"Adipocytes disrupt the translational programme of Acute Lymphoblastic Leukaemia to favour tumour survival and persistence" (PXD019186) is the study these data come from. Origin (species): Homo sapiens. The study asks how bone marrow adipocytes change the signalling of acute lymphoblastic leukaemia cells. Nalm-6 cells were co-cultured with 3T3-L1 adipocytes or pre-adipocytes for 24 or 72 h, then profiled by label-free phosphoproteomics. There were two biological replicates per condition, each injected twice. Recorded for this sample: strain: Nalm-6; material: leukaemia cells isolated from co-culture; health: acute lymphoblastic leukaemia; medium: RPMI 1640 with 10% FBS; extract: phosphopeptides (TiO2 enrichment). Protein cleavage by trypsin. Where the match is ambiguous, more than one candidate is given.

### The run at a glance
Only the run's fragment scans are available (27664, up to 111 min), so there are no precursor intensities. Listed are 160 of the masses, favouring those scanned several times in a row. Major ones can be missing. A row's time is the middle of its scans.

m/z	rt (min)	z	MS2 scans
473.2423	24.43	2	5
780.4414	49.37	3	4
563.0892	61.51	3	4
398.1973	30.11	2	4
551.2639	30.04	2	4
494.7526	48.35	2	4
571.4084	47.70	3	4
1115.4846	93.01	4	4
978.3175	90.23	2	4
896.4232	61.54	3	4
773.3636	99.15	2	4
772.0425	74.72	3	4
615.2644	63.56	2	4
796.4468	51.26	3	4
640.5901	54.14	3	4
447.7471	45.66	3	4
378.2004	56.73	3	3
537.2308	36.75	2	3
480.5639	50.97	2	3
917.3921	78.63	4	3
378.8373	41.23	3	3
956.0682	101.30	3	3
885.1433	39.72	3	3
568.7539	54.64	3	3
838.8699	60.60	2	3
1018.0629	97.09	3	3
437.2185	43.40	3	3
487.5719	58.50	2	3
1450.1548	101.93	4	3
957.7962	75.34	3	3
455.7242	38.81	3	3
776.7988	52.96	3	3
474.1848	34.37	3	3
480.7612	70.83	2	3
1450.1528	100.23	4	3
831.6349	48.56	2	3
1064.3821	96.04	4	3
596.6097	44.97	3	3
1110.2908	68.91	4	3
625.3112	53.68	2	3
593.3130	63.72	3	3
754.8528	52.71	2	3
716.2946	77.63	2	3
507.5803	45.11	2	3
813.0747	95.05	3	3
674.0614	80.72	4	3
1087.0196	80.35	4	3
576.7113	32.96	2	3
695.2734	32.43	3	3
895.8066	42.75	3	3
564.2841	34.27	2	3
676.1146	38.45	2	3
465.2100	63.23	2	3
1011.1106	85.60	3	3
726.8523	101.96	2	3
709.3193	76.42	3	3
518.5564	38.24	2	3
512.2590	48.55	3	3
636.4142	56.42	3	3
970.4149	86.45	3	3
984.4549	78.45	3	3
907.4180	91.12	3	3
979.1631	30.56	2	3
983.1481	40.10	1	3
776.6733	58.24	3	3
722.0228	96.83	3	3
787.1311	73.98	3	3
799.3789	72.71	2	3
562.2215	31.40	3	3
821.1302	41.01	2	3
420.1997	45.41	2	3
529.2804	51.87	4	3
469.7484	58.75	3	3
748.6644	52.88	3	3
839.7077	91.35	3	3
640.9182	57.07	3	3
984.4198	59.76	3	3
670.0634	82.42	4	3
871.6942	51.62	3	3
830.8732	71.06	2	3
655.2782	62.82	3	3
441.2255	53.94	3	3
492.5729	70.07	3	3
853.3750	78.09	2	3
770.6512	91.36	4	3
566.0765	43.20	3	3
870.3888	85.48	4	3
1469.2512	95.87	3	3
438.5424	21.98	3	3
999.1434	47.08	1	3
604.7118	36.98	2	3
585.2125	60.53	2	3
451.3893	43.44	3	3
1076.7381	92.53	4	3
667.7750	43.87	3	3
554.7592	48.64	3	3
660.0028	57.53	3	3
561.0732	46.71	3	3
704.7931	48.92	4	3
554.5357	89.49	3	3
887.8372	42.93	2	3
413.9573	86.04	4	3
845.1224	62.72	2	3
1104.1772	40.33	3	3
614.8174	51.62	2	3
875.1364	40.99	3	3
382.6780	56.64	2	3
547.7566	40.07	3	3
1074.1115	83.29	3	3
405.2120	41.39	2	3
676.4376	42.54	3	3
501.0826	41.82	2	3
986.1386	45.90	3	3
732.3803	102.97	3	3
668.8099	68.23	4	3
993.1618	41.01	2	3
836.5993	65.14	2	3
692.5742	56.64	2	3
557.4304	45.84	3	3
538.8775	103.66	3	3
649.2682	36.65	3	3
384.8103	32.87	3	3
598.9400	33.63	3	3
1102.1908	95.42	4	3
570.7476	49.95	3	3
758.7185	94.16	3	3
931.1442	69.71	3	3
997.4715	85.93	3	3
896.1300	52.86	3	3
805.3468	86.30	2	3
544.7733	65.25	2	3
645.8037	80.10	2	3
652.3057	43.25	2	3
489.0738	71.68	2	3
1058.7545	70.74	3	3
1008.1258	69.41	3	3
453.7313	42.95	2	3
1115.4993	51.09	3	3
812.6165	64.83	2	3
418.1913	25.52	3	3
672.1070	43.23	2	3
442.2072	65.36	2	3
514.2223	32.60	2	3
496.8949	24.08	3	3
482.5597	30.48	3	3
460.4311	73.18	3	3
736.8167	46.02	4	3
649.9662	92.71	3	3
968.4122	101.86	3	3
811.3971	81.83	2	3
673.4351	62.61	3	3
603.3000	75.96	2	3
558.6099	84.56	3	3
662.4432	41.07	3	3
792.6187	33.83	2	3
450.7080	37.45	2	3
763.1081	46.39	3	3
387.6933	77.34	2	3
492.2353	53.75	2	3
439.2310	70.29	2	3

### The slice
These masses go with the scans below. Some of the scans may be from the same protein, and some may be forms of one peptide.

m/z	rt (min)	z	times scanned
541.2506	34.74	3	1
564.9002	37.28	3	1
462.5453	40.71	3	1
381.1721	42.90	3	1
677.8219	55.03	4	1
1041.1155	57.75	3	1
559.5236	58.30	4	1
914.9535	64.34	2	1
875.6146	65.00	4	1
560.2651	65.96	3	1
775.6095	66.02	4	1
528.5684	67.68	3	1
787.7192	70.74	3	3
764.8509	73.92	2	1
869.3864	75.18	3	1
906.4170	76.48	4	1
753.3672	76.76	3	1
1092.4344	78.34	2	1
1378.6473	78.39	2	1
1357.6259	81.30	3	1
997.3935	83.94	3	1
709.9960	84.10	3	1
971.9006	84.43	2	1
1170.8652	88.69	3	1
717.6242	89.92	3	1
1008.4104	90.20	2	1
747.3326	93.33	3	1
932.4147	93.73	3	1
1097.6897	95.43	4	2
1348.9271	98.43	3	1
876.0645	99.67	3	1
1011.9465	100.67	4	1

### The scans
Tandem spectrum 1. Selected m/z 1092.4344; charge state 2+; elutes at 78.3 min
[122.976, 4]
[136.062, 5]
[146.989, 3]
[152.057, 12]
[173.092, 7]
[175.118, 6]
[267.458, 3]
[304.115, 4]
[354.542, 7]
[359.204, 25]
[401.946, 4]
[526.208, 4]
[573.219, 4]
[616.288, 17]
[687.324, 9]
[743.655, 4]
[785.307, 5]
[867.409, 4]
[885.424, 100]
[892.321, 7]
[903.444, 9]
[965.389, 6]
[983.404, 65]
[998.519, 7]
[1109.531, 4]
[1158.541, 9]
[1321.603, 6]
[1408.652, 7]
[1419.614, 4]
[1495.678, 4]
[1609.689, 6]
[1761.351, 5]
Best match: TASDTDSSYC(cam)IPTAGMS(ph)PSR
Estimated probability: 0.99
Fragment assignments: 173.092 -> b2, 175.118 -> y1, 304.115 -> internal-SDT, 359.204 -> y3, 526.208 -> y4, 573.219 -> b6-H2O, 616.288 -> y6-H3PO4, 687.324 -> y7-H3PO4, 785.307 -> y7, 885.424 -> y9-H3PO4, 965.389 -> y9-H2O, 983.404 -> y9, 998.519 -> y10-H3PO4, 1158.541 -> y11-H3PO4, 1321.603 -> y12-H3PO4, 1408.652 -> y13-H3PO4, 1495.678 -> y14-H3PO4

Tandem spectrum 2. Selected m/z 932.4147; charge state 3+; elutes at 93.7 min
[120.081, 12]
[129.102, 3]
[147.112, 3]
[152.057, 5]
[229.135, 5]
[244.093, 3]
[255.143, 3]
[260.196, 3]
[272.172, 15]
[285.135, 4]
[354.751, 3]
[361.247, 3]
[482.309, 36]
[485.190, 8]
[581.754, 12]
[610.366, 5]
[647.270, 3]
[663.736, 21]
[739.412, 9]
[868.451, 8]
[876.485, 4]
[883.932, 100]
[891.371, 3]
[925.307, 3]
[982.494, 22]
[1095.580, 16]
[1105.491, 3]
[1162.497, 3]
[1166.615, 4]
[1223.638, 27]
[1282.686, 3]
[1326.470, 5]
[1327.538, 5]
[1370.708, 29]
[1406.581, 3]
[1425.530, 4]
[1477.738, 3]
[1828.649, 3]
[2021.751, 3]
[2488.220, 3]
Best match: HFS(ph)QSEETGNEVFGALNEEQPLPR
Estimated probability: 0.55
Lower-ranked matches: HFSQS(ph)EETGNEVFGALNEEQPLPR - 0.45
Fragment assignments (best match): 120.081 -> F immonium, 244.093 -> internal-NE, 255.143 -> y2-NH3, 272.172 -> y2, 285.135 -> b2, 482.309 -> y4, 610.366 -> y5, 663.736 -> b11 2+, 739.412 -> y6, 868.451 -> y7, 925.307 -> b7, 982.494 -> y8, 1095.580 -> y9, 1166.615 -> y10, 1223.638 -> y11, 1326.470 -> b11, 1370.708 -> y12, 1425.530 -> b12

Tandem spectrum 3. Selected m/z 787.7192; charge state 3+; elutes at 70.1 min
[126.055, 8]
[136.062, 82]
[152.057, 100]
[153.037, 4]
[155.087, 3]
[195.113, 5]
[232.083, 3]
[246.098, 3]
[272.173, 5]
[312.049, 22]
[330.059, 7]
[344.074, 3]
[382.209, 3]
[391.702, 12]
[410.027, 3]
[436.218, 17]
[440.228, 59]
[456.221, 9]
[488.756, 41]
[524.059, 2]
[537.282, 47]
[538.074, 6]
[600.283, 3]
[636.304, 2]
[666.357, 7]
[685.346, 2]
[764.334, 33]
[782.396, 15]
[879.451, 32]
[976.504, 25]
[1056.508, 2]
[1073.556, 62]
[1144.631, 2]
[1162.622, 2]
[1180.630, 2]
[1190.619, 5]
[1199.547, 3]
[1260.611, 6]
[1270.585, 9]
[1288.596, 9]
Best match: TRS(ph)EPLPPSATAPPPPGPMQPR
Estimated probability: 0.50
Lower-ranked matches: T(ph)RSEPLPPSATAPPPPGPMQPR - 0.40
Fragment assignments (best match): 195.113 -> internal-PP, 272.173 -> y2, 382.209 -> b7-H3PO4 2+, 391.702 -> y7 2+, 440.228 -> y8 2+, 456.221 -> b4-H3PO4, 488.756 -> y9 2+, 537.282 -> y10 2+, 600.283 -> b11-H2O 2+, 666.357 -> b6-H3PO4, 685.346 -> y6, 764.334 -> b6, 782.396 -> y7, 879.451 -> y8, 976.504 -> y9, 1073.556 -> y10, 1190.619 -> b12-H3PO4, 1199.547 -> b11-H2O, 1270.585 -> b12-H2O, 1288.596 -> b12

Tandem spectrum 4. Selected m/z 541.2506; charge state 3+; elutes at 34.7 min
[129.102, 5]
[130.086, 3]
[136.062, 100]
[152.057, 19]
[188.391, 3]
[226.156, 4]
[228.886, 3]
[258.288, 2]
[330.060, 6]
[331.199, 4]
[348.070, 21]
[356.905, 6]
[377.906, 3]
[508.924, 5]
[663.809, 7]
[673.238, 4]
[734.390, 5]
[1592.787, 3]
Best match: KPS(ph)DDKHFGQAPSK
Estimated probability: 0.60
Fragment assignments: 129.102 -> y1-H2O, 130.086 -> y1-NH3, 226.156 -> b2, 331.199 -> y3, 734.390 -> y7

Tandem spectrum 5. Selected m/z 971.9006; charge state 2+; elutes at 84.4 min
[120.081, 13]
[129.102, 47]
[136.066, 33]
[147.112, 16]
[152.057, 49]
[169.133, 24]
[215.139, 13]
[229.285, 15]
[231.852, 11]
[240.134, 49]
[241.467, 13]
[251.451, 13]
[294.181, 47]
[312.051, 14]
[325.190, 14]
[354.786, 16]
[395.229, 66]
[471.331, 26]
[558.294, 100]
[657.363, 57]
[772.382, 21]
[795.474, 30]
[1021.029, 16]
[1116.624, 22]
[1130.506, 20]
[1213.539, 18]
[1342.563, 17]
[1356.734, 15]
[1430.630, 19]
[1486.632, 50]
Best match: GSLTGSET(ph)DNEDVYTFK
Estimated probability: 0.70
Lower-ranked matches: GSLTGS(ph)ETDNEDVYTFK - 0.30
Fragment assignments (best match): 120.081 -> F immonium, 129.102 -> y1-H2O, 147.112 -> y1, 215.139 -> internal-LT, 240.134 -> b3-H2O, 294.181 -> y2, 395.229 -> y3, 558.294 -> y4, 657.363 -> y5, 772.382 -> y6, 1130.506 -> y9, 1213.539 -> y10-H3PO4, 1342.563 -> y11-H3PO4, 1486.632 -> y13-H3PO4

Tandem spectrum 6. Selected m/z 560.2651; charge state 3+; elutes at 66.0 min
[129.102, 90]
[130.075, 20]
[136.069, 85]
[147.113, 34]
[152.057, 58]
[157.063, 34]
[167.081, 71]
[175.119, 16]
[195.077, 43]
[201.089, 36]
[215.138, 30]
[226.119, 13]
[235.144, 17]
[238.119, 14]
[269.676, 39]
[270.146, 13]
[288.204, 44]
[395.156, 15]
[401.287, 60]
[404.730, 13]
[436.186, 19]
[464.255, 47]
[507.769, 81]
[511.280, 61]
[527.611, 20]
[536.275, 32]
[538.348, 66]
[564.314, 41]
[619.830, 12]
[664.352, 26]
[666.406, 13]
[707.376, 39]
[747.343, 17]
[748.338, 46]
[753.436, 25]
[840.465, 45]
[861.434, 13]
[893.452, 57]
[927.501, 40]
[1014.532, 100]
Best match: SS(ph)PAELSSSSQHLLR
Estimated probability: 0.75
Lower-ranked matches: S(ph)SPAELSSSSQHLLR - 0.25
Fragment assignments (best match): 157.063 -> b2-H3PO4, 175.119 -> y1, 269.676 -> y4 2+, 288.204 -> y2, 401.287 -> y3, 464.255 -> y8 2+, 507.769 -> y9 2+, 527.611 -> precursor-H3PO4 3+, 538.348 -> y4, 564.314 -> y10 2+, 619.830 -> y11-H2O 2+, 664.352 -> y12 2+, 666.406 -> y5, 753.436 -> y6, 840.465 -> y7, 927.501 -> y8, 1014.532 -> y9

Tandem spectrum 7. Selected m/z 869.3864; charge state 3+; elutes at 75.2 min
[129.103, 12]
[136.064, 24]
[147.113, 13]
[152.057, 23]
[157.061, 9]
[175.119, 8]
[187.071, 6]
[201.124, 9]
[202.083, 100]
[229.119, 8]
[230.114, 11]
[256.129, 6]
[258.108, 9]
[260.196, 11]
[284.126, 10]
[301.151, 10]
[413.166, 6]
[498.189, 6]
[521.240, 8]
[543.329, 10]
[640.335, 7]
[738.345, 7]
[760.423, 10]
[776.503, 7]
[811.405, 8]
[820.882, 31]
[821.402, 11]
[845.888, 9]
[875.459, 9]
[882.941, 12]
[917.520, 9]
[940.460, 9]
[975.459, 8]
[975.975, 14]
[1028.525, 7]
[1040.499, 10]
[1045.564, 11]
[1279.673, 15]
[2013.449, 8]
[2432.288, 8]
Best match: SNVEEADAAMAAS(ph)PHAVDGNTVELK
Estimated probability: 0.90
Fragment assignments: 129.103 -> y1-H2O, 147.113 -> y1, 187.071 -> internal-AD, 201.124 -> internal-TV, 202.083 -> b2, 229.119 -> internal-VE, 258.108 -> internal-ADA, 260.196 -> y2, 284.126 -> b3-NH3, 301.151 -> b3, 413.166 -> b4-NH3, 640.335 -> y12 2+, 760.423 -> y7, 811.405 -> y16-H3PO4 2+, 875.459 -> y8, 975.459 -> y20-H3PO4 2+, 1028.525 -> y10-NH3, 1045.564 -> y10, 1279.673 -> y12

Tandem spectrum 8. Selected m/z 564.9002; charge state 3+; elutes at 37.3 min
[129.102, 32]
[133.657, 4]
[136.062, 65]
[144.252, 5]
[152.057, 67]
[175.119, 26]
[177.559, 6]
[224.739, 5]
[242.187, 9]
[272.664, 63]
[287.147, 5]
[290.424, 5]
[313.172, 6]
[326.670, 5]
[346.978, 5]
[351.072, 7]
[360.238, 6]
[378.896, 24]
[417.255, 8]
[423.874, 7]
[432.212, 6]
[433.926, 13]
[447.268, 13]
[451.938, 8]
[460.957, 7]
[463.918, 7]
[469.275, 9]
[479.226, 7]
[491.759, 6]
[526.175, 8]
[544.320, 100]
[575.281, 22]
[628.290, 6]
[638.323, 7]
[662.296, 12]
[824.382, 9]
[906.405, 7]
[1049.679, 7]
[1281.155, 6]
Best match: KLT(ph)S(ph)DEEGEPSGKR
Estimated probability: 0.90
Fragment assignments: 175.119 -> y1, 242.187 -> b2, 272.664 -> y5 2+, 360.238 -> y3, 447.268 -> y4, 544.320 -> y5

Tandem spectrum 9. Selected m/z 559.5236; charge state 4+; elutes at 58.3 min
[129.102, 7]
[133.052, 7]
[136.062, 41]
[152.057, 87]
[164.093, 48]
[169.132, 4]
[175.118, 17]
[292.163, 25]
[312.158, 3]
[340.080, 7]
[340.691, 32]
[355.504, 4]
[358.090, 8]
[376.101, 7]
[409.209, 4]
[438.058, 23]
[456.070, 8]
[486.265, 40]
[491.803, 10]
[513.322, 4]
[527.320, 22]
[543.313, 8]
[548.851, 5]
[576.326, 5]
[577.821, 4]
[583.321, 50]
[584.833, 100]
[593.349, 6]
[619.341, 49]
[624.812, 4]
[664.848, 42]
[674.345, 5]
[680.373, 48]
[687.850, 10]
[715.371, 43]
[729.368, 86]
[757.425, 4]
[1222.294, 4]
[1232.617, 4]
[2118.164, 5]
Best match: T(ph)PPRRPVPVADC(cam)EPPPVDR
Estimated probability: 0.90
Fragment assignments: 175.118 -> y1, 292.163 -> y5 2+, 312.158 -> internal-PVD, 340.691 -> y6 2+, 409.209 -> internal-PPVD, 486.265 -> y4, 491.803 -> b9-H3PO4 2+, 527.320 -> b10-H3PO4 2+, 583.321 -> y5, 584.833 -> b11-H3PO4 2+, 624.812 -> b11-H2O 2+, 664.848 -> b12-H3PO4 2+, 680.373 -> y6, 729.368 -> b13-H3PO4 2+

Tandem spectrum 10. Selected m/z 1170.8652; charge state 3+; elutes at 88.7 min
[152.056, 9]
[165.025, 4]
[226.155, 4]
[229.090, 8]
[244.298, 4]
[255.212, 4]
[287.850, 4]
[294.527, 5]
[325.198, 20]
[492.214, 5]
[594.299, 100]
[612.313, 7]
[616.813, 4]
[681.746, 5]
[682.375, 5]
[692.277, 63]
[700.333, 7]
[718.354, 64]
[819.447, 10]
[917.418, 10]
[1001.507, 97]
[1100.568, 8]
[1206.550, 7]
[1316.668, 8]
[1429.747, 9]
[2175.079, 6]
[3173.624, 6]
Best match: RVS(ph)GPDPKPGSNC(cam)S(ph)PAQSVLSEVPSVPTNGMAK
Estimated probability: 0.60
Lower-ranked matches: RVS(ph)GPDPKPGSNC(cam)SPAQS(ph)VLSEVPSVPTNGMAK - 0.15; RVS(ph)GPDPKPGS(ph)NC(cam)SPAQSVLSEVPSVPTNGMAK - 0.15
Fragment assignments (best match): 226.155 -> internal-PK, 325.198 -> b3-H3PO4, 594.299 -> b6-H3PO4, 692.277 -> b6, 700.333 -> y7-H2O, 718.354 -> y7, 819.447 -> b8-H3PO4, 917.418 -> b8, 1001.507 -> y10, 1100.568 -> y11, 1206.550 -> b23-H3PO4 2+, 1316.668 -> y13, 1429.747 -> y14

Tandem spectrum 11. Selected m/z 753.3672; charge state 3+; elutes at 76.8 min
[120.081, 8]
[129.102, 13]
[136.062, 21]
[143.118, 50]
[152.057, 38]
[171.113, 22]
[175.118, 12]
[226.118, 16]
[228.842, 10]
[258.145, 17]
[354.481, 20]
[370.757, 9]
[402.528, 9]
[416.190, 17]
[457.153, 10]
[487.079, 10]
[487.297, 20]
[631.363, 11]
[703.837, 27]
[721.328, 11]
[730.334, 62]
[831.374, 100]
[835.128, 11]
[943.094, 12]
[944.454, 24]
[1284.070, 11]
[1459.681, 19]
Best match: AVSPQSTKPMAESITY(ph)AAVAR
Estimated probability: 0.90
Fragment assignments: 143.118 -> a2, 171.113 -> b2, 175.118 -> y1, 226.118 -> internal-PQ, 258.145 -> b3, 416.190 -> y7 2+, 487.297 -> y5, 721.328 -> y13-H2O 2+, 730.334 -> y6, 831.374 -> y7, 944.454 -> y8, 1459.681 -> y13

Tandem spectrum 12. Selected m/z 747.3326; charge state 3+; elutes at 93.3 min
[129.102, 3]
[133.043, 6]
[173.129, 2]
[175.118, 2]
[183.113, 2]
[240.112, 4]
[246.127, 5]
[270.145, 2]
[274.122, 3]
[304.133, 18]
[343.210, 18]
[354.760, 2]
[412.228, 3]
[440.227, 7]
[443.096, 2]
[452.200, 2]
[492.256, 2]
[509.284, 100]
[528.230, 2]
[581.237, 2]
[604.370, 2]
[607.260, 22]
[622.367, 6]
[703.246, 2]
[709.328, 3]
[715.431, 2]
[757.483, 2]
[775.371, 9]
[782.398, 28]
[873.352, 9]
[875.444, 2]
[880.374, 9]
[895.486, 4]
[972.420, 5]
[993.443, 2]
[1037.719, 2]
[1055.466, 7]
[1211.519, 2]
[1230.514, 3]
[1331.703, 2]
Best match: VDS(ph)PSHGLVTSSLC(cam)IPS(ph)PAR
Estimated probability: 0.85
Lower-ranked matches: VDSPS(ph)HGLVTSSLC(cam)IPS(ph)PAR - 0.15
Fragment assignments (best match): 133.043 -> C(cam) immonium, 175.118 -> y1, 246.127 -> internal-LC(cam)-CO, 274.122 -> internal-LC(cam), 304.133 -> y5 2+, 343.210 -> y3, 412.228 -> y4-H3PO4, 492.256 -> internal-PSHGL, 509.284 -> y5-H3PO4, 528.230 -> b10-H2O 2+, 607.260 -> y5, 622.367 -> y6-H3PO4, 703.246 -> b6, 775.371 -> b8-H3PO4, 782.398 -> y7-H3PO4, 873.352 -> b8, 880.374 -> y7, 895.486 -> y8-H3PO4, 972.420 -> b9, 993.443 -> y8, 1055.466 -> b10-H2O

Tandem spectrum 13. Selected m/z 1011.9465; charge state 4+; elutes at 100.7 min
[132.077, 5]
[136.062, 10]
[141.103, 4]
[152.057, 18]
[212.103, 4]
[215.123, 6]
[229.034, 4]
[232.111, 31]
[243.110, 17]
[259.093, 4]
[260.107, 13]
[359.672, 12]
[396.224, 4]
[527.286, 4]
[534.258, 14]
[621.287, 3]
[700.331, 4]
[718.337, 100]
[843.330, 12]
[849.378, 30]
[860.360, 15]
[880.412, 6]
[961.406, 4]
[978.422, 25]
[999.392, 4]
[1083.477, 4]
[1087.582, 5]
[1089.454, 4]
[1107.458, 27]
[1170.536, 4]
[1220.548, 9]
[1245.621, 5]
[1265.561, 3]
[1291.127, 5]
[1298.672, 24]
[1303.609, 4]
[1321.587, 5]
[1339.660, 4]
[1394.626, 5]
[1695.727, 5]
Best match: NQMGDSNISS(ph)PGLQPSTQLSNLGSTETLEEMPSGSQDK
Estimated probability: 0.55
Lower-ranked matches: NQMGDSNISSPGLQPS(ph)TQLSNLGSTETLEEMPSGSQDK - 0.10; NQMGDSNISSPGLQPSTQLS(ph)NLGSTETLEEMPSGSQDK - 0.10; NQMGDSNISSPGLQPST(ph)QLSNLGSTETLEEMPSGSQDK - 0.05
Fragment assignments (best match): 232.111 -> internal-QM-CO, 243.110 -> b2, 259.093 -> internal-EE, 260.107 -> internal-QM, 359.672 -> y7 2+, 396.224 -> internal-PGLQ, 527.286 -> internal-PSTQL, 534.258 -> y5, 621.287 -> y6, 700.331 -> y7-H2O, 718.337 -> y7, 843.330 -> b8-NH3, 849.378 -> y8, 860.360 -> b8, 961.406 -> y9-NH3, 978.422 -> y9, 1089.454 -> y10-H2O, 1107.458 -> y10, 1220.548 -> y11, 1303.609 -> y12-H2O, 1321.587 -> y12, 1695.727 -> y16

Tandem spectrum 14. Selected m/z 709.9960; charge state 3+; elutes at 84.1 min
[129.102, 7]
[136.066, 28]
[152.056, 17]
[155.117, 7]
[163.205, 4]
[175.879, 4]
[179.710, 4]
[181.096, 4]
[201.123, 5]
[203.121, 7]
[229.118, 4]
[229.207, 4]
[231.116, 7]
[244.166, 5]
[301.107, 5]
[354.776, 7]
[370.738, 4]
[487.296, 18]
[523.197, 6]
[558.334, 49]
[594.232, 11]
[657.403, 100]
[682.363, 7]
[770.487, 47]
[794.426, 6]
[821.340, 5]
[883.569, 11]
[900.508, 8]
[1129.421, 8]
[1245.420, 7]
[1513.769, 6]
Best match: EGMGS(ph)PAYEQDLIVASRPK
Estimated probability: 0.85
Lower-ranked matches: EGMGSPAY(ph)EQDLIVASRPK - 0.05
Fragment assignments (best match): 129.102 -> y1-H2O, 201.123 -> internal-DL-CO, 229.118 -> internal-DL, 244.166 -> y2, 487.296 -> y4, 558.334 -> y5, 657.403 -> y6, 770.487 -> y7, 883.569 -> y8, 1245.420 -> b11

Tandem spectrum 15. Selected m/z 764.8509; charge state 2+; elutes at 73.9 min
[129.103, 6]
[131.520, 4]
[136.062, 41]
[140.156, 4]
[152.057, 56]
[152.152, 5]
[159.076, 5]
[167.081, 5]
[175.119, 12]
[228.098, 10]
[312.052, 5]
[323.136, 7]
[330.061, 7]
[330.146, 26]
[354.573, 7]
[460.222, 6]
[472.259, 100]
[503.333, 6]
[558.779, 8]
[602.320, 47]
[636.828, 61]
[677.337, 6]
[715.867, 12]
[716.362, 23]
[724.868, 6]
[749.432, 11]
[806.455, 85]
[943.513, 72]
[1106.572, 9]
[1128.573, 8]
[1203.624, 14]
Best match: SAS(ph)PYHGFTIVNR
Estimated probability: 0.98
Fragment assignments: 159.076 -> b2, 175.119 -> y1, 228.098 -> b3-H3PO4, 472.259 -> y8 2+, 602.320 -> y10 2+, 636.828 -> y11-H3PO4 2+, 715.867 -> precursor-H3PO4 2+, 749.432 -> y6, 806.455 -> y7, 943.513 -> y8, 1106.572 -> y9, 1203.624 -> y10

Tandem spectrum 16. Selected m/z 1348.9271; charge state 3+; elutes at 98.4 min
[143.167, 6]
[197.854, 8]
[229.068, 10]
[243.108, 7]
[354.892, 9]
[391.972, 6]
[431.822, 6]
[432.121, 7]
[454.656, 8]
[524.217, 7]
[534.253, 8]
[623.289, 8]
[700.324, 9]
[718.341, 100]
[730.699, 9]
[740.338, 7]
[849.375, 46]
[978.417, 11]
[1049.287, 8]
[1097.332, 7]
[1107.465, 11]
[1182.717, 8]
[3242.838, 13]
Best match: NQMGDSNISS(ph)PGLQPSTQLSNLGSTETLEEMPSGSQDK
Estimated probability: 0.20
Lower-ranked matches: NQMGDSNISSPGLQPSTQLSNLGS(ph)TETLEEMPSGSQDK - 0.05; NQMGDSNISSPGLQPSTQLSNLGSTET(ph)LEEMPSGSQDK - 0.05; NQMGDSNISSPGLQPS(ph)TQLSNLGSTETLEEMPSGSQDK - 0.05
Fragment assignments (best match): 243.108 -> b2, 534.253 -> y5, 700.324 -> y7-H2O, 718.341 -> y7, 849.375 -> y8, 978.417 -> y9, 1107.465 -> y10

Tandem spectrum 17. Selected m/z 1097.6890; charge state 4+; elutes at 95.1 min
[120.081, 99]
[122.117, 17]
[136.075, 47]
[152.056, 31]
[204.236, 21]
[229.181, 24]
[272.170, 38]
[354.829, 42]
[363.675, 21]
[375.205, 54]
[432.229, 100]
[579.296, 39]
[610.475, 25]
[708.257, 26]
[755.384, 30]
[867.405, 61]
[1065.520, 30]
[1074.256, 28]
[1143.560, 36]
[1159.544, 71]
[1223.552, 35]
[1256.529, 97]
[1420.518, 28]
Best match: not identified

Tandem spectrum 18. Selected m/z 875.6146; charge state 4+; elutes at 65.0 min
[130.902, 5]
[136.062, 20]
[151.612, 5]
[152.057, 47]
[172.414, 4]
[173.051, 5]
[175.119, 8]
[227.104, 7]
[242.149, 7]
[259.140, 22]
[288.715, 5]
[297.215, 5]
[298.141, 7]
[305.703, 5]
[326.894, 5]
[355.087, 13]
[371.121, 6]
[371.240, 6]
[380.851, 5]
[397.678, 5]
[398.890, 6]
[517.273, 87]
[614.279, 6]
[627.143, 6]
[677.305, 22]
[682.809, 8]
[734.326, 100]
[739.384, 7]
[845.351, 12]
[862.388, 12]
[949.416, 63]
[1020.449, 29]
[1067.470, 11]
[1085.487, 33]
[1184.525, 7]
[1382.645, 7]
Best match: LQGTSSHSADTPEAS(ph)LDSGEGPSGMASQGC(cam)PSASR
Estimated probability: 0.25
Lower-ranked matches: LQGTSSHSADTPEASLDS(ph)GEGPSGMASQGC(cam)PSASR - 0.20; LQGTSSHSADTPEASLDSGEGPS(ph)GMASQGC(cam)PSASR - 0.20; LQGTSSHSADT(ph)PEASLDSGEGPSGMASQGC(cam)PSASR - 0.05
Fragment assignments (best match): 175.119 -> y1, 227.104 -> internal-PE, 242.149 -> b2, 259.140 -> y5 2+, 298.141 -> internal-PEA, 517.273 -> y5, 677.305 -> y6, 682.809 -> b14-H2O 2+, 734.326 -> y7, 845.351 -> y8-NH3, 862.388 -> y8, 949.416 -> y9, 1020.449 -> y10, 1067.470 -> b11-H2O, 1085.487 -> b11

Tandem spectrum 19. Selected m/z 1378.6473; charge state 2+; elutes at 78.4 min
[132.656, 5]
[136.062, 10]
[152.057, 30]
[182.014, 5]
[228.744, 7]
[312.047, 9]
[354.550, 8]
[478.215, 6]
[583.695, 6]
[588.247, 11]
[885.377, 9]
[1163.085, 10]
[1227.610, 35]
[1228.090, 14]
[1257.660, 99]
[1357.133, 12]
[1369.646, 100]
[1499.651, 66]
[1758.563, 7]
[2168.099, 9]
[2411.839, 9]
Best match: (ac)-MEERPAETNANVDNSASPSVAQLAGR
Estimated probability: 0.60
Fragment assignments: 588.247 -> b4, 885.377 -> b7, 1163.085 -> y23 2+, 1227.610 -> y24 2+, 1257.660 -> y13, 1369.646 -> precursor-H2O 2+, 1499.651 -> b13

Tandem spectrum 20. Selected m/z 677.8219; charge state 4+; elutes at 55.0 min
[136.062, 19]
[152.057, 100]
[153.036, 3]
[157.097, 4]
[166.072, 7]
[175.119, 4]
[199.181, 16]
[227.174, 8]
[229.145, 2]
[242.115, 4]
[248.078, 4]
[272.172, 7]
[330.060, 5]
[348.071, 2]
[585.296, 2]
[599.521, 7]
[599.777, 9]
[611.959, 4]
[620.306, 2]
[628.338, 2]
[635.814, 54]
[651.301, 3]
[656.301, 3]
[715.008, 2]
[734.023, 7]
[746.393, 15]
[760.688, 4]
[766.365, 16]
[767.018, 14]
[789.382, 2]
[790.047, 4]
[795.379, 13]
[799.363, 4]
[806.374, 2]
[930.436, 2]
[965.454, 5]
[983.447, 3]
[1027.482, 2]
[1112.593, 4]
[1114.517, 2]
Best match: IISPGSSTPSSTRS(ph)PPPGRDESYPR
Estimated probability: 0.60
Lower-ranked matches: IIS(ph)PGSSTPSSTRSPPPGRDESYPR - 0.05; IISPGSSTPSS(ph)TRSPPPGRDESYPR - 0.05; IISPGSSTPS(ph)STRSPPPGRDESYPR - 0.05
Fragment assignments (best match): 175.119 -> y1, 199.181 -> a2, 227.174 -> b2, 242.115 -> internal-SPG, 272.172 -> y2, 599.521 -> y22 4+, 599.777 -> y22 4+ 13C, 635.814 -> y11 2+, 651.301 -> y5, 983.447 -> y17 2+

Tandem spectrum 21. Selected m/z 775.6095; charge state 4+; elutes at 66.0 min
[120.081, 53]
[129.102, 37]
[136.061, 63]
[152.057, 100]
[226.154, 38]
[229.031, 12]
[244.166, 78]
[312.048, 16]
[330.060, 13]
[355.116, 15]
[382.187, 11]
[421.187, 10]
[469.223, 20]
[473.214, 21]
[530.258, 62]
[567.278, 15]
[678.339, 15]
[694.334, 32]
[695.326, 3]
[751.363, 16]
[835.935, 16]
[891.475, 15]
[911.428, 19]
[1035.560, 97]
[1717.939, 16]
Best match: MIHSPQM(ox)SQFQSLTHQS(ph)PPQQNVQPK
Estimated probability: 0.70
Lower-ranked matches: MIHSPQM(ox)SQFQS(ph)LTHQSPPQQNVQPK - 0.10; MIHSPQM(ox)SQFQSLT(ph)HQSPPQQNVQPK - 0.05
Fragment assignments (best match): 120.081 -> F immonium, 129.102 -> y1-H2O, 226.154 -> y2-H2O, 244.166 -> y2, 382.187 -> b3, 421.187 -> b7 2+, 469.223 -> b4, 694.334 -> b6, 835.935 -> y15-H3PO4 2+, 1035.560 -> y9

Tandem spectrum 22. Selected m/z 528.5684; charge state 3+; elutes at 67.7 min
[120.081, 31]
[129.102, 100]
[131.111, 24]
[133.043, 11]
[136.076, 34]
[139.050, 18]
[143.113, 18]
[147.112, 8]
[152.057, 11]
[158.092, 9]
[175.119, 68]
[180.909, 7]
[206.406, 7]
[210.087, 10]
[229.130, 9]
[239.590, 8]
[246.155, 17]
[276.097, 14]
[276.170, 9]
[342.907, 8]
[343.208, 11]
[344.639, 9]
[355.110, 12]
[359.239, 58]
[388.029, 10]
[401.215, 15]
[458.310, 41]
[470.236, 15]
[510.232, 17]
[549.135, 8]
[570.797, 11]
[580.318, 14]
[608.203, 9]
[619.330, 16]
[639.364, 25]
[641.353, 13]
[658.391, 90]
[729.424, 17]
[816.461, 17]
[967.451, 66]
Best match: TQS(ph)PGGC(cam)SAEAVLAR
Estimated probability: 0.65
Lower-ranked matches: T(ph)QSPGGC(cam)SAEAVLAR - 0.35
Fragment assignments (best match): 133.043 -> C(cam) immonium, 158.092 -> y1-NH3, 175.119 -> y1, 229.130 -> y2-NH3, 246.155 -> y2, 359.239 -> y3, 458.310 -> y4, 510.232 -> b6-H3PO4, 608.203 -> b6, 641.353 -> y6-NH3, 658.391 -> y6, 729.424 -> y7, 816.461 -> y8

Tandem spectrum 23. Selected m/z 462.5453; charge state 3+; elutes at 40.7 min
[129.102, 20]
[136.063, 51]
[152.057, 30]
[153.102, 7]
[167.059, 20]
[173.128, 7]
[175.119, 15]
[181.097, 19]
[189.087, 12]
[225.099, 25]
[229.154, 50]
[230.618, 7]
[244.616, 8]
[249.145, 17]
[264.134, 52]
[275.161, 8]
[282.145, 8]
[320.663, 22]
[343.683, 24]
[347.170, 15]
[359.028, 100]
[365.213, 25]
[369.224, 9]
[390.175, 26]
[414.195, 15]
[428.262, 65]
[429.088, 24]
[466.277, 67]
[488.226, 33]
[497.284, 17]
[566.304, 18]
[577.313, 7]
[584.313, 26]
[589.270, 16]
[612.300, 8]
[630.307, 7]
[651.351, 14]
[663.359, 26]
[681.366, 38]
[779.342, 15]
Best match: HSPPSTPSS(ph)PGVR
Estimated probability: 0.98
Fragment assignments: 175.119 -> y1, 225.099 -> b2, 244.616 -> b5-H2O 2+, 249.145 -> y5-H3PO4 2+, 264.134 -> internal-SPP-H2O, 282.145 -> internal-SPP, 390.175 -> y7 2+, 428.262 -> y4, 488.226 -> b5-H2O, 497.284 -> y5-H3PO4, 584.313 -> y6-H3PO4, 589.270 -> b6-H2O, 681.366 -> y7-H3PO4, 779.342 -> y7

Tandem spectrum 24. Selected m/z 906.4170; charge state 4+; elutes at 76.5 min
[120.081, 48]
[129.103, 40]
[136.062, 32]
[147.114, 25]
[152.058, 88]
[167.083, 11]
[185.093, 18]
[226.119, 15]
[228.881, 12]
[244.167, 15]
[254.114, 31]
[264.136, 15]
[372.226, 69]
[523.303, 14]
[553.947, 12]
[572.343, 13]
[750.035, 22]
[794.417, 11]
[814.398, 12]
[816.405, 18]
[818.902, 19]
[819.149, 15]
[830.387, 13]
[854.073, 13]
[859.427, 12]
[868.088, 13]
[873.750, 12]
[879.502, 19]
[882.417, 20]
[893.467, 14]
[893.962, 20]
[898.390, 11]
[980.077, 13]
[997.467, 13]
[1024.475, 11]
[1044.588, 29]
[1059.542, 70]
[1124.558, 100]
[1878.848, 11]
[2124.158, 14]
Best match: SPS(ph)PSKNDSFFTPDSNHNSLSQSTTGHLSLPQK
Estimated probability: 0.55
Lower-ranked matches: S(ph)PSPSKNDSFFTPDSNHNSLSQSTTGHLSLPQK - 0.15; SPSPSKNDSFFT(ph)PDSNHNSLSQSTTGHLSLPQK - 0.05; SPSPSKNDS(ph)FFTPDSNHNSLSQSTTGHLSLPQK - 0.05
Fragment assignments (best match): 120.081 -> F immonium, 129.103 -> y1-H2O, 147.114 -> y1, 167.083 -> b2-H2O, 185.093 -> b2, 254.114 -> b3-H3PO4, 372.226 -> y3, 572.343 -> y5, 750.035 -> y21 3+, 879.502 -> y8, 980.077 -> b27 3+, 1124.558 -> y21 2+

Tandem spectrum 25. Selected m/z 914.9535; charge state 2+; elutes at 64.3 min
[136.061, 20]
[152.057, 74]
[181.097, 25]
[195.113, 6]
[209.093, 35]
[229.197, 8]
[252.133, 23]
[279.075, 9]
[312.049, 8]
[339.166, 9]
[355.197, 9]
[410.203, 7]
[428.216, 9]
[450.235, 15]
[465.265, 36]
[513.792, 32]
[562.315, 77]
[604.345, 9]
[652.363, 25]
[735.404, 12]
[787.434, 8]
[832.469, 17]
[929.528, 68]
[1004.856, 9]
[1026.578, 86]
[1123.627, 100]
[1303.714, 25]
Best match: SAPTAPT(ph)PPPPPPPATPR
Estimated probability: 0.90
Fragment assignments: 195.113 -> internal-PP, 279.075 -> internal-PT(ph), 339.166 -> b4-H2O, 410.203 -> b5-H2O, 428.216 -> b5, 465.265 -> y9 2+, 513.792 -> y10 2+, 562.315 -> y11 2+, 652.363 -> y13-H3PO4 2+, 832.469 -> y8, 929.528 -> y9, 1026.578 -> y10, 1123.627 -> y11, 1303.714 -> y13-H3PO4

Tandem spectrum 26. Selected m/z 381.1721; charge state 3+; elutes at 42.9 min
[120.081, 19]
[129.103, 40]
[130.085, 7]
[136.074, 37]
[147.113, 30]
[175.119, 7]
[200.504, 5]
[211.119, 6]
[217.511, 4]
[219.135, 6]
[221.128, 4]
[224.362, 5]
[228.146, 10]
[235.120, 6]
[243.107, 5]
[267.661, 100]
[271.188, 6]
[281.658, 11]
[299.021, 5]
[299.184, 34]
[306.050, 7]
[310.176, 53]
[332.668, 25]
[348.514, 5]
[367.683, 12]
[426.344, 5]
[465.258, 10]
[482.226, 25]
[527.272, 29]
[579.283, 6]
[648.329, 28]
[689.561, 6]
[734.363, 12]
Best match: ARAPS(ph)PGDYK
Estimated probability: 0.95
Fragment assignments: 129.103 -> y1-H2O, 130.085 -> y1-NH3, 136.074 -> Y immonium, 147.113 -> y1, 211.119 -> b2-NH3, 228.146 -> b2, 271.188 -> a3, 281.658 -> b6-H3PO4 2+, 299.184 -> b3, 310.176 -> y2, 348.514 -> precursor-H3PO4 3+, 367.683 -> b8-H3PO4 2+, 465.258 -> b5-H3PO4, 482.226 -> y4, 579.283 -> y5, 734.363 -> b8-H3PO4

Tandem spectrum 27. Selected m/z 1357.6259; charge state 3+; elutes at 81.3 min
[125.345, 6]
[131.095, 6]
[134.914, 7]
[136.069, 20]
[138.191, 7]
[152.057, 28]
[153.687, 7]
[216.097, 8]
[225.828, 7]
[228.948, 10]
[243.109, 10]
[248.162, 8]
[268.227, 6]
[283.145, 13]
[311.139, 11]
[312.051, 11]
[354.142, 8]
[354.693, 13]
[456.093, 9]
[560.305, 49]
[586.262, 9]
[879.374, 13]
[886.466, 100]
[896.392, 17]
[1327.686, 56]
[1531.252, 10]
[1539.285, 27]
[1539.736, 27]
Best match: FYSQQNQPNLDTQSGPESLLNSQS(ph)PESKPQTPSQTK
Estimated probability: 0.30
Lower-ranked matches: FYSQQNQPNLDTQSGPESLLNS(ph)QSPESKPQTPSQTK - 0.10; FYSQQNQPNLDTQSGPES(ph)LLNSQSPESKPQTPSQTK - 0.05; FYSQQNQPNLDTQS(ph)GPESLLNSQSPESKPQTPSQTK - 0.05
Fragment assignments (best match): 216.097 -> internal-SQ, 243.109 -> internal-QN, 248.162 -> y2, 283.145 -> a2, 311.139 -> b2, 560.305 -> y5, 879.374 -> b7-NH3, 886.466 -> y8, 896.392 -> b7, 1327.686 -> y12, 1539.736 -> y28 2+

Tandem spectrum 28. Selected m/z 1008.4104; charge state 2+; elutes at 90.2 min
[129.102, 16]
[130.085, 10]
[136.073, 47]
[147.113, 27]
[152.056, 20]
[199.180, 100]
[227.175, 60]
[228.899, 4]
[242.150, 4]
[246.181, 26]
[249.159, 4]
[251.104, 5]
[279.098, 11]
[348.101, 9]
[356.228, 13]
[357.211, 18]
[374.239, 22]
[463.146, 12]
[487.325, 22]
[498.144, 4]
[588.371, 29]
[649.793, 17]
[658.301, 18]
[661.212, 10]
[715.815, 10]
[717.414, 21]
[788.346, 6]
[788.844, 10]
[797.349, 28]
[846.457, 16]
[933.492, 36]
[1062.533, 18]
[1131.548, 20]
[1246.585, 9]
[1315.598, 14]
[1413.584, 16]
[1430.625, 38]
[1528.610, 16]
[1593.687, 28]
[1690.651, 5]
Best match: IIYDS(ph)DS(ph)ESEETLQVK
Estimated probability: 0.98
Fragment assignments: 129.102 -> y1-H2O, 130.085 -> y1-NH3, 136.073 -> Y immonium, 147.113 -> y1, 199.180 -> a2, 227.175 -> b2, 242.150 -> internal-LQ, 246.181 -> y2, 251.104 -> internal-YD-CO, 279.098 -> internal-YD, 356.228 -> y3-H2O, 357.211 -> y3-NH3, 374.239 -> y3, 487.325 -> y4, 588.371 -> y5, 717.414 -> y6, 846.457 -> y7, 933.492 -> y8, 1062.533 -> y9, 1131.548 -> y10-H3PO4, 1246.585 -> y11-H3PO4, 1413.584 -> y12-H3PO4, 1528.610 -> y13-H3PO4

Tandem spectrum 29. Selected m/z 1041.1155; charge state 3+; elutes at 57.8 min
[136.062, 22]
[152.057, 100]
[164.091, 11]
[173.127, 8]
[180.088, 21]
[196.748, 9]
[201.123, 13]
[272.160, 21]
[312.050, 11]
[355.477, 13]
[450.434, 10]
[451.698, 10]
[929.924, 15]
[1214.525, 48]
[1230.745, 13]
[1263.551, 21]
Best match: SLAASS(ph)PPPC(cam)SQPSQC(cam)PEEKPQESSPMK
Estimated probability: 0.40
Lower-ranked matches: SLAAS(ph)SPPPC(cam)SQPSQC(cam)PEEKPQESSPMK - 0.15
Fragment assignments (best match): 173.127 -> a2, 201.123 -> b2, 272.160 -> b3, 929.924 -> y16 2+, 1214.525 -> y21 2+

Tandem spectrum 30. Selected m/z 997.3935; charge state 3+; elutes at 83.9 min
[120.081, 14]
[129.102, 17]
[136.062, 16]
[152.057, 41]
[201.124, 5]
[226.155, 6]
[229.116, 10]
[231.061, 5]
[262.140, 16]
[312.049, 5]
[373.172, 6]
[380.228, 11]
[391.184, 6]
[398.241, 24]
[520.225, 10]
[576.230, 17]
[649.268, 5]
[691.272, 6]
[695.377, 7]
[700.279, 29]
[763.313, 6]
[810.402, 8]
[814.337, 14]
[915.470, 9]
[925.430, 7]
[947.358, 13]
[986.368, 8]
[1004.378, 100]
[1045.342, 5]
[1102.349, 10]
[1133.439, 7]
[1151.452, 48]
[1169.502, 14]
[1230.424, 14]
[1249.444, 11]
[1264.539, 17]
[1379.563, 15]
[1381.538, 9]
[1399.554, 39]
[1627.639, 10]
Best match: no peptide assigned

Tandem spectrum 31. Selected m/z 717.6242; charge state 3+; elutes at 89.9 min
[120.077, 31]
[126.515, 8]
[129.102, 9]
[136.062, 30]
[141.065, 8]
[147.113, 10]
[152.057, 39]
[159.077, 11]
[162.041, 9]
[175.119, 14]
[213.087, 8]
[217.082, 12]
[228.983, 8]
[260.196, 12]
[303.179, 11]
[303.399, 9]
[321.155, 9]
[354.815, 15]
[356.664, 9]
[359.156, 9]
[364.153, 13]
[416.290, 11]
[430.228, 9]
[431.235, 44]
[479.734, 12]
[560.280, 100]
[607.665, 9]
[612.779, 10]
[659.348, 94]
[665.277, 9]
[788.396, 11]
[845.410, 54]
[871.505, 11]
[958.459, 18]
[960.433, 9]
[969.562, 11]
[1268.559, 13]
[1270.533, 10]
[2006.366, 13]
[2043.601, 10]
Best match: ASMSEFLES(ph)EDGEVEQQR
Estimated probability: 0.65
Lower-ranked matches: ASMS(ph)EFLESEDGEVEQQR - 0.25
Fragment assignments (best match): 141.065 -> b2-H2O, 159.077 -> b2, 175.119 -> y1, 217.082 -> internal-SE, 303.179 -> y2, 364.153 -> internal-SEF, 431.235 -> y3, 560.280 -> y4, 659.348 -> y5, 788.396 -> y6, 845.410 -> y7, 960.433 -> y8

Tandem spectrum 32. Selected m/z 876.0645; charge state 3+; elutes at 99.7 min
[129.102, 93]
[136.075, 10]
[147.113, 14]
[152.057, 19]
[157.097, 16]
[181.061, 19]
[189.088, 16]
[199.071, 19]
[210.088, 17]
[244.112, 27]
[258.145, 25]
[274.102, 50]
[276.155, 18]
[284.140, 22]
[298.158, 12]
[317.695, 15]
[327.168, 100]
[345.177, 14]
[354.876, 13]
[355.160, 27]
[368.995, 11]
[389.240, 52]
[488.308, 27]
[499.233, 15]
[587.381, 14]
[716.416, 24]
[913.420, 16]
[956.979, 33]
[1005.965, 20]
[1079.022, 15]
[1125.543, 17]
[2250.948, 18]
Best match: ESGVAGDPWKEETDT(ph)DLEVVLEK
Estimated probability: 0.80
Lower-ranked matches: ESGVAGDPWKEET(ph)DTDLEVVLEK - 0.10
Fragment assignments (best match): 129.102 -> y1-H2O, 147.113 -> y1, 157.097 -> internal-GV, 189.088 -> a2, 199.071 -> b2-H2O, 258.145 -> y2-H2O, 274.102 -> b3, 276.155 -> y2, 284.140 -> internal-PW, 355.160 -> b4-H2O, 389.240 -> y3, 488.308 -> y4, 587.381 -> y5, 716.416 -> y6, 956.979 -> y16-H3PO4 2+, 1005.965 -> y16 2+, 1125.543 -> y9

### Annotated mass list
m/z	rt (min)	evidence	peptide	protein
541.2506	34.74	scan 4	KPS(ph)DDKHFGQAPSK (uncertain)	RPRD2, if the peptide is right
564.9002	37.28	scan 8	KLT(ph)S(ph)DEEGEPSGKR	LEO1
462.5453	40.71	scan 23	HSPPSTPSS(ph)PGVR	RCSD1
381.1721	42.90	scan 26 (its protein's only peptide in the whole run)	ARAPS(ph)PGDYK	MLLT6 (rests on one peptide)
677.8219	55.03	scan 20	IISPGSSTPSSTRS(ph)PPPGRDESYPR (uncertain)	RPRD2, if the peptide is right
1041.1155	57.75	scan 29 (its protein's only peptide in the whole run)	SLAASS(ph)PPPC(cam)SQPSQC(cam)PEEKPQESSPMK (only a guess)	TSEN54, if the peptide is right (rests on one peptide)
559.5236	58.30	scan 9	T(ph)PPRRPVPVADC(cam)EPPPVDR	GAB1
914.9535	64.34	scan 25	SAPTAPT(ph)PPPPPPPATPR	ZMYM3
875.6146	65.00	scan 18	LQGTSSHSADTPEAS(ph)LDSGEGPSGMASQGC(cam)PSASR (only a guess)	DAXX, if the peptide is right
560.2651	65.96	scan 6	SS(ph)PAELSSSSQHLLR (site uncertain)	GAB2
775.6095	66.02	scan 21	MIHSPQM(ox)SQFQSLTHQS(ph)PPQQNVQPK (site uncertain)	BRD4
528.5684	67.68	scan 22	TQS(ph)PGGC(cam)SAEAVLAR (site uncertain)	HEXIM2
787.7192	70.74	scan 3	TRS(ph)EPLPPSATAPPPPGPMQPR (site uncertain)	HDAC7
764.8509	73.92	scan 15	SAS(ph)PYHGFTIVNR	DCP1A
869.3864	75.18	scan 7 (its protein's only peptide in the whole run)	SNVEEADAAMAAS(ph)PHAVDGNTVELK	HNRNPA0 (rests on one peptide)
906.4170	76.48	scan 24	SPS(ph)PSKNDSFFTPDSNHNSLSQSTTGHLSLPQK (site uncertain)	RPRD2
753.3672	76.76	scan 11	AVSPQSTKPMAESITY(ph)AAVAR	LAIR1
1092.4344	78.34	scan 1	TASDTDSSYC(cam)IPTAGMS(ph)PSR	GAB1
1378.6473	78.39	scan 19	(ac)-MEERPAETNANVDNSASPSVAQLAGR (uncertain)	RCSD1, if the peptide is right
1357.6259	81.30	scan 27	FYSQQNQPNLDTQSGPESLLNSQS(ph)PESKPQTPSQTK (only a guess)	ZMYM3, if the peptide is right
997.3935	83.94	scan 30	unknown	-
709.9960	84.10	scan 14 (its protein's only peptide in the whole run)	EGMGS(ph)PAYEQDLIVASRPK (site uncertain)	HYLS1 (rests on one peptide)
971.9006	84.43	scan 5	GSLTGSET(ph)DNEDVYTFK (site uncertain)	GAB2
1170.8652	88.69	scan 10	RVS(ph)GPDPKPGSNC(cam)S(ph)PAQSVLSEVPSVPTNGMAK (site uncertain)	UBA1
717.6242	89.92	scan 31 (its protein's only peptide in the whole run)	ASMSEFLES(ph)EDGEVEQQR (site uncertain)	SUZ12 (rests on one peptide)
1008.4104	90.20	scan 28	IIYDS(ph)DS(ph)ESEETLQVK	RFC1
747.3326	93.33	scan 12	VDS(ph)PSHGLVTSSLC(cam)IPS(ph)PAR (site uncertain)	DAXX
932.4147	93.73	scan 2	HFS(ph)QSEETGNEVFGALNEEQPLPR (site uncertain)	RALGAPA1
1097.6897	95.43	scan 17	unknown	-
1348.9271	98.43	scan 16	NQMGDSNISS(ph)PGLQPSTQLSNLGSTETLEEMPSGSQDK (only a guess)	DCP1A, if the peptide is right
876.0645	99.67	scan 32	ESGVAGDPWKEETDT(ph)DLEVVLEK (site uncertain)	KNOP1
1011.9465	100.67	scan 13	NQMGDSNISS(ph)PGLQPSTQLSNLGSTETLEEMPSGSQDK (uncertain)	DCP1A, if the peptide is right

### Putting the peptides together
- Scans 1 and 9: 2 peptides of GRB2-associated-binding protein 1 (GAB1, Q13480). These scans cover residues 365-384 and 503-521 of its 694 residues.
- Scans 5 and 6: 2 peptides of GRB2-associated-binding protein 2 (GAB2, Q9UQC2). These scans cover residues 140-154 and 280-296 of its 676 residues.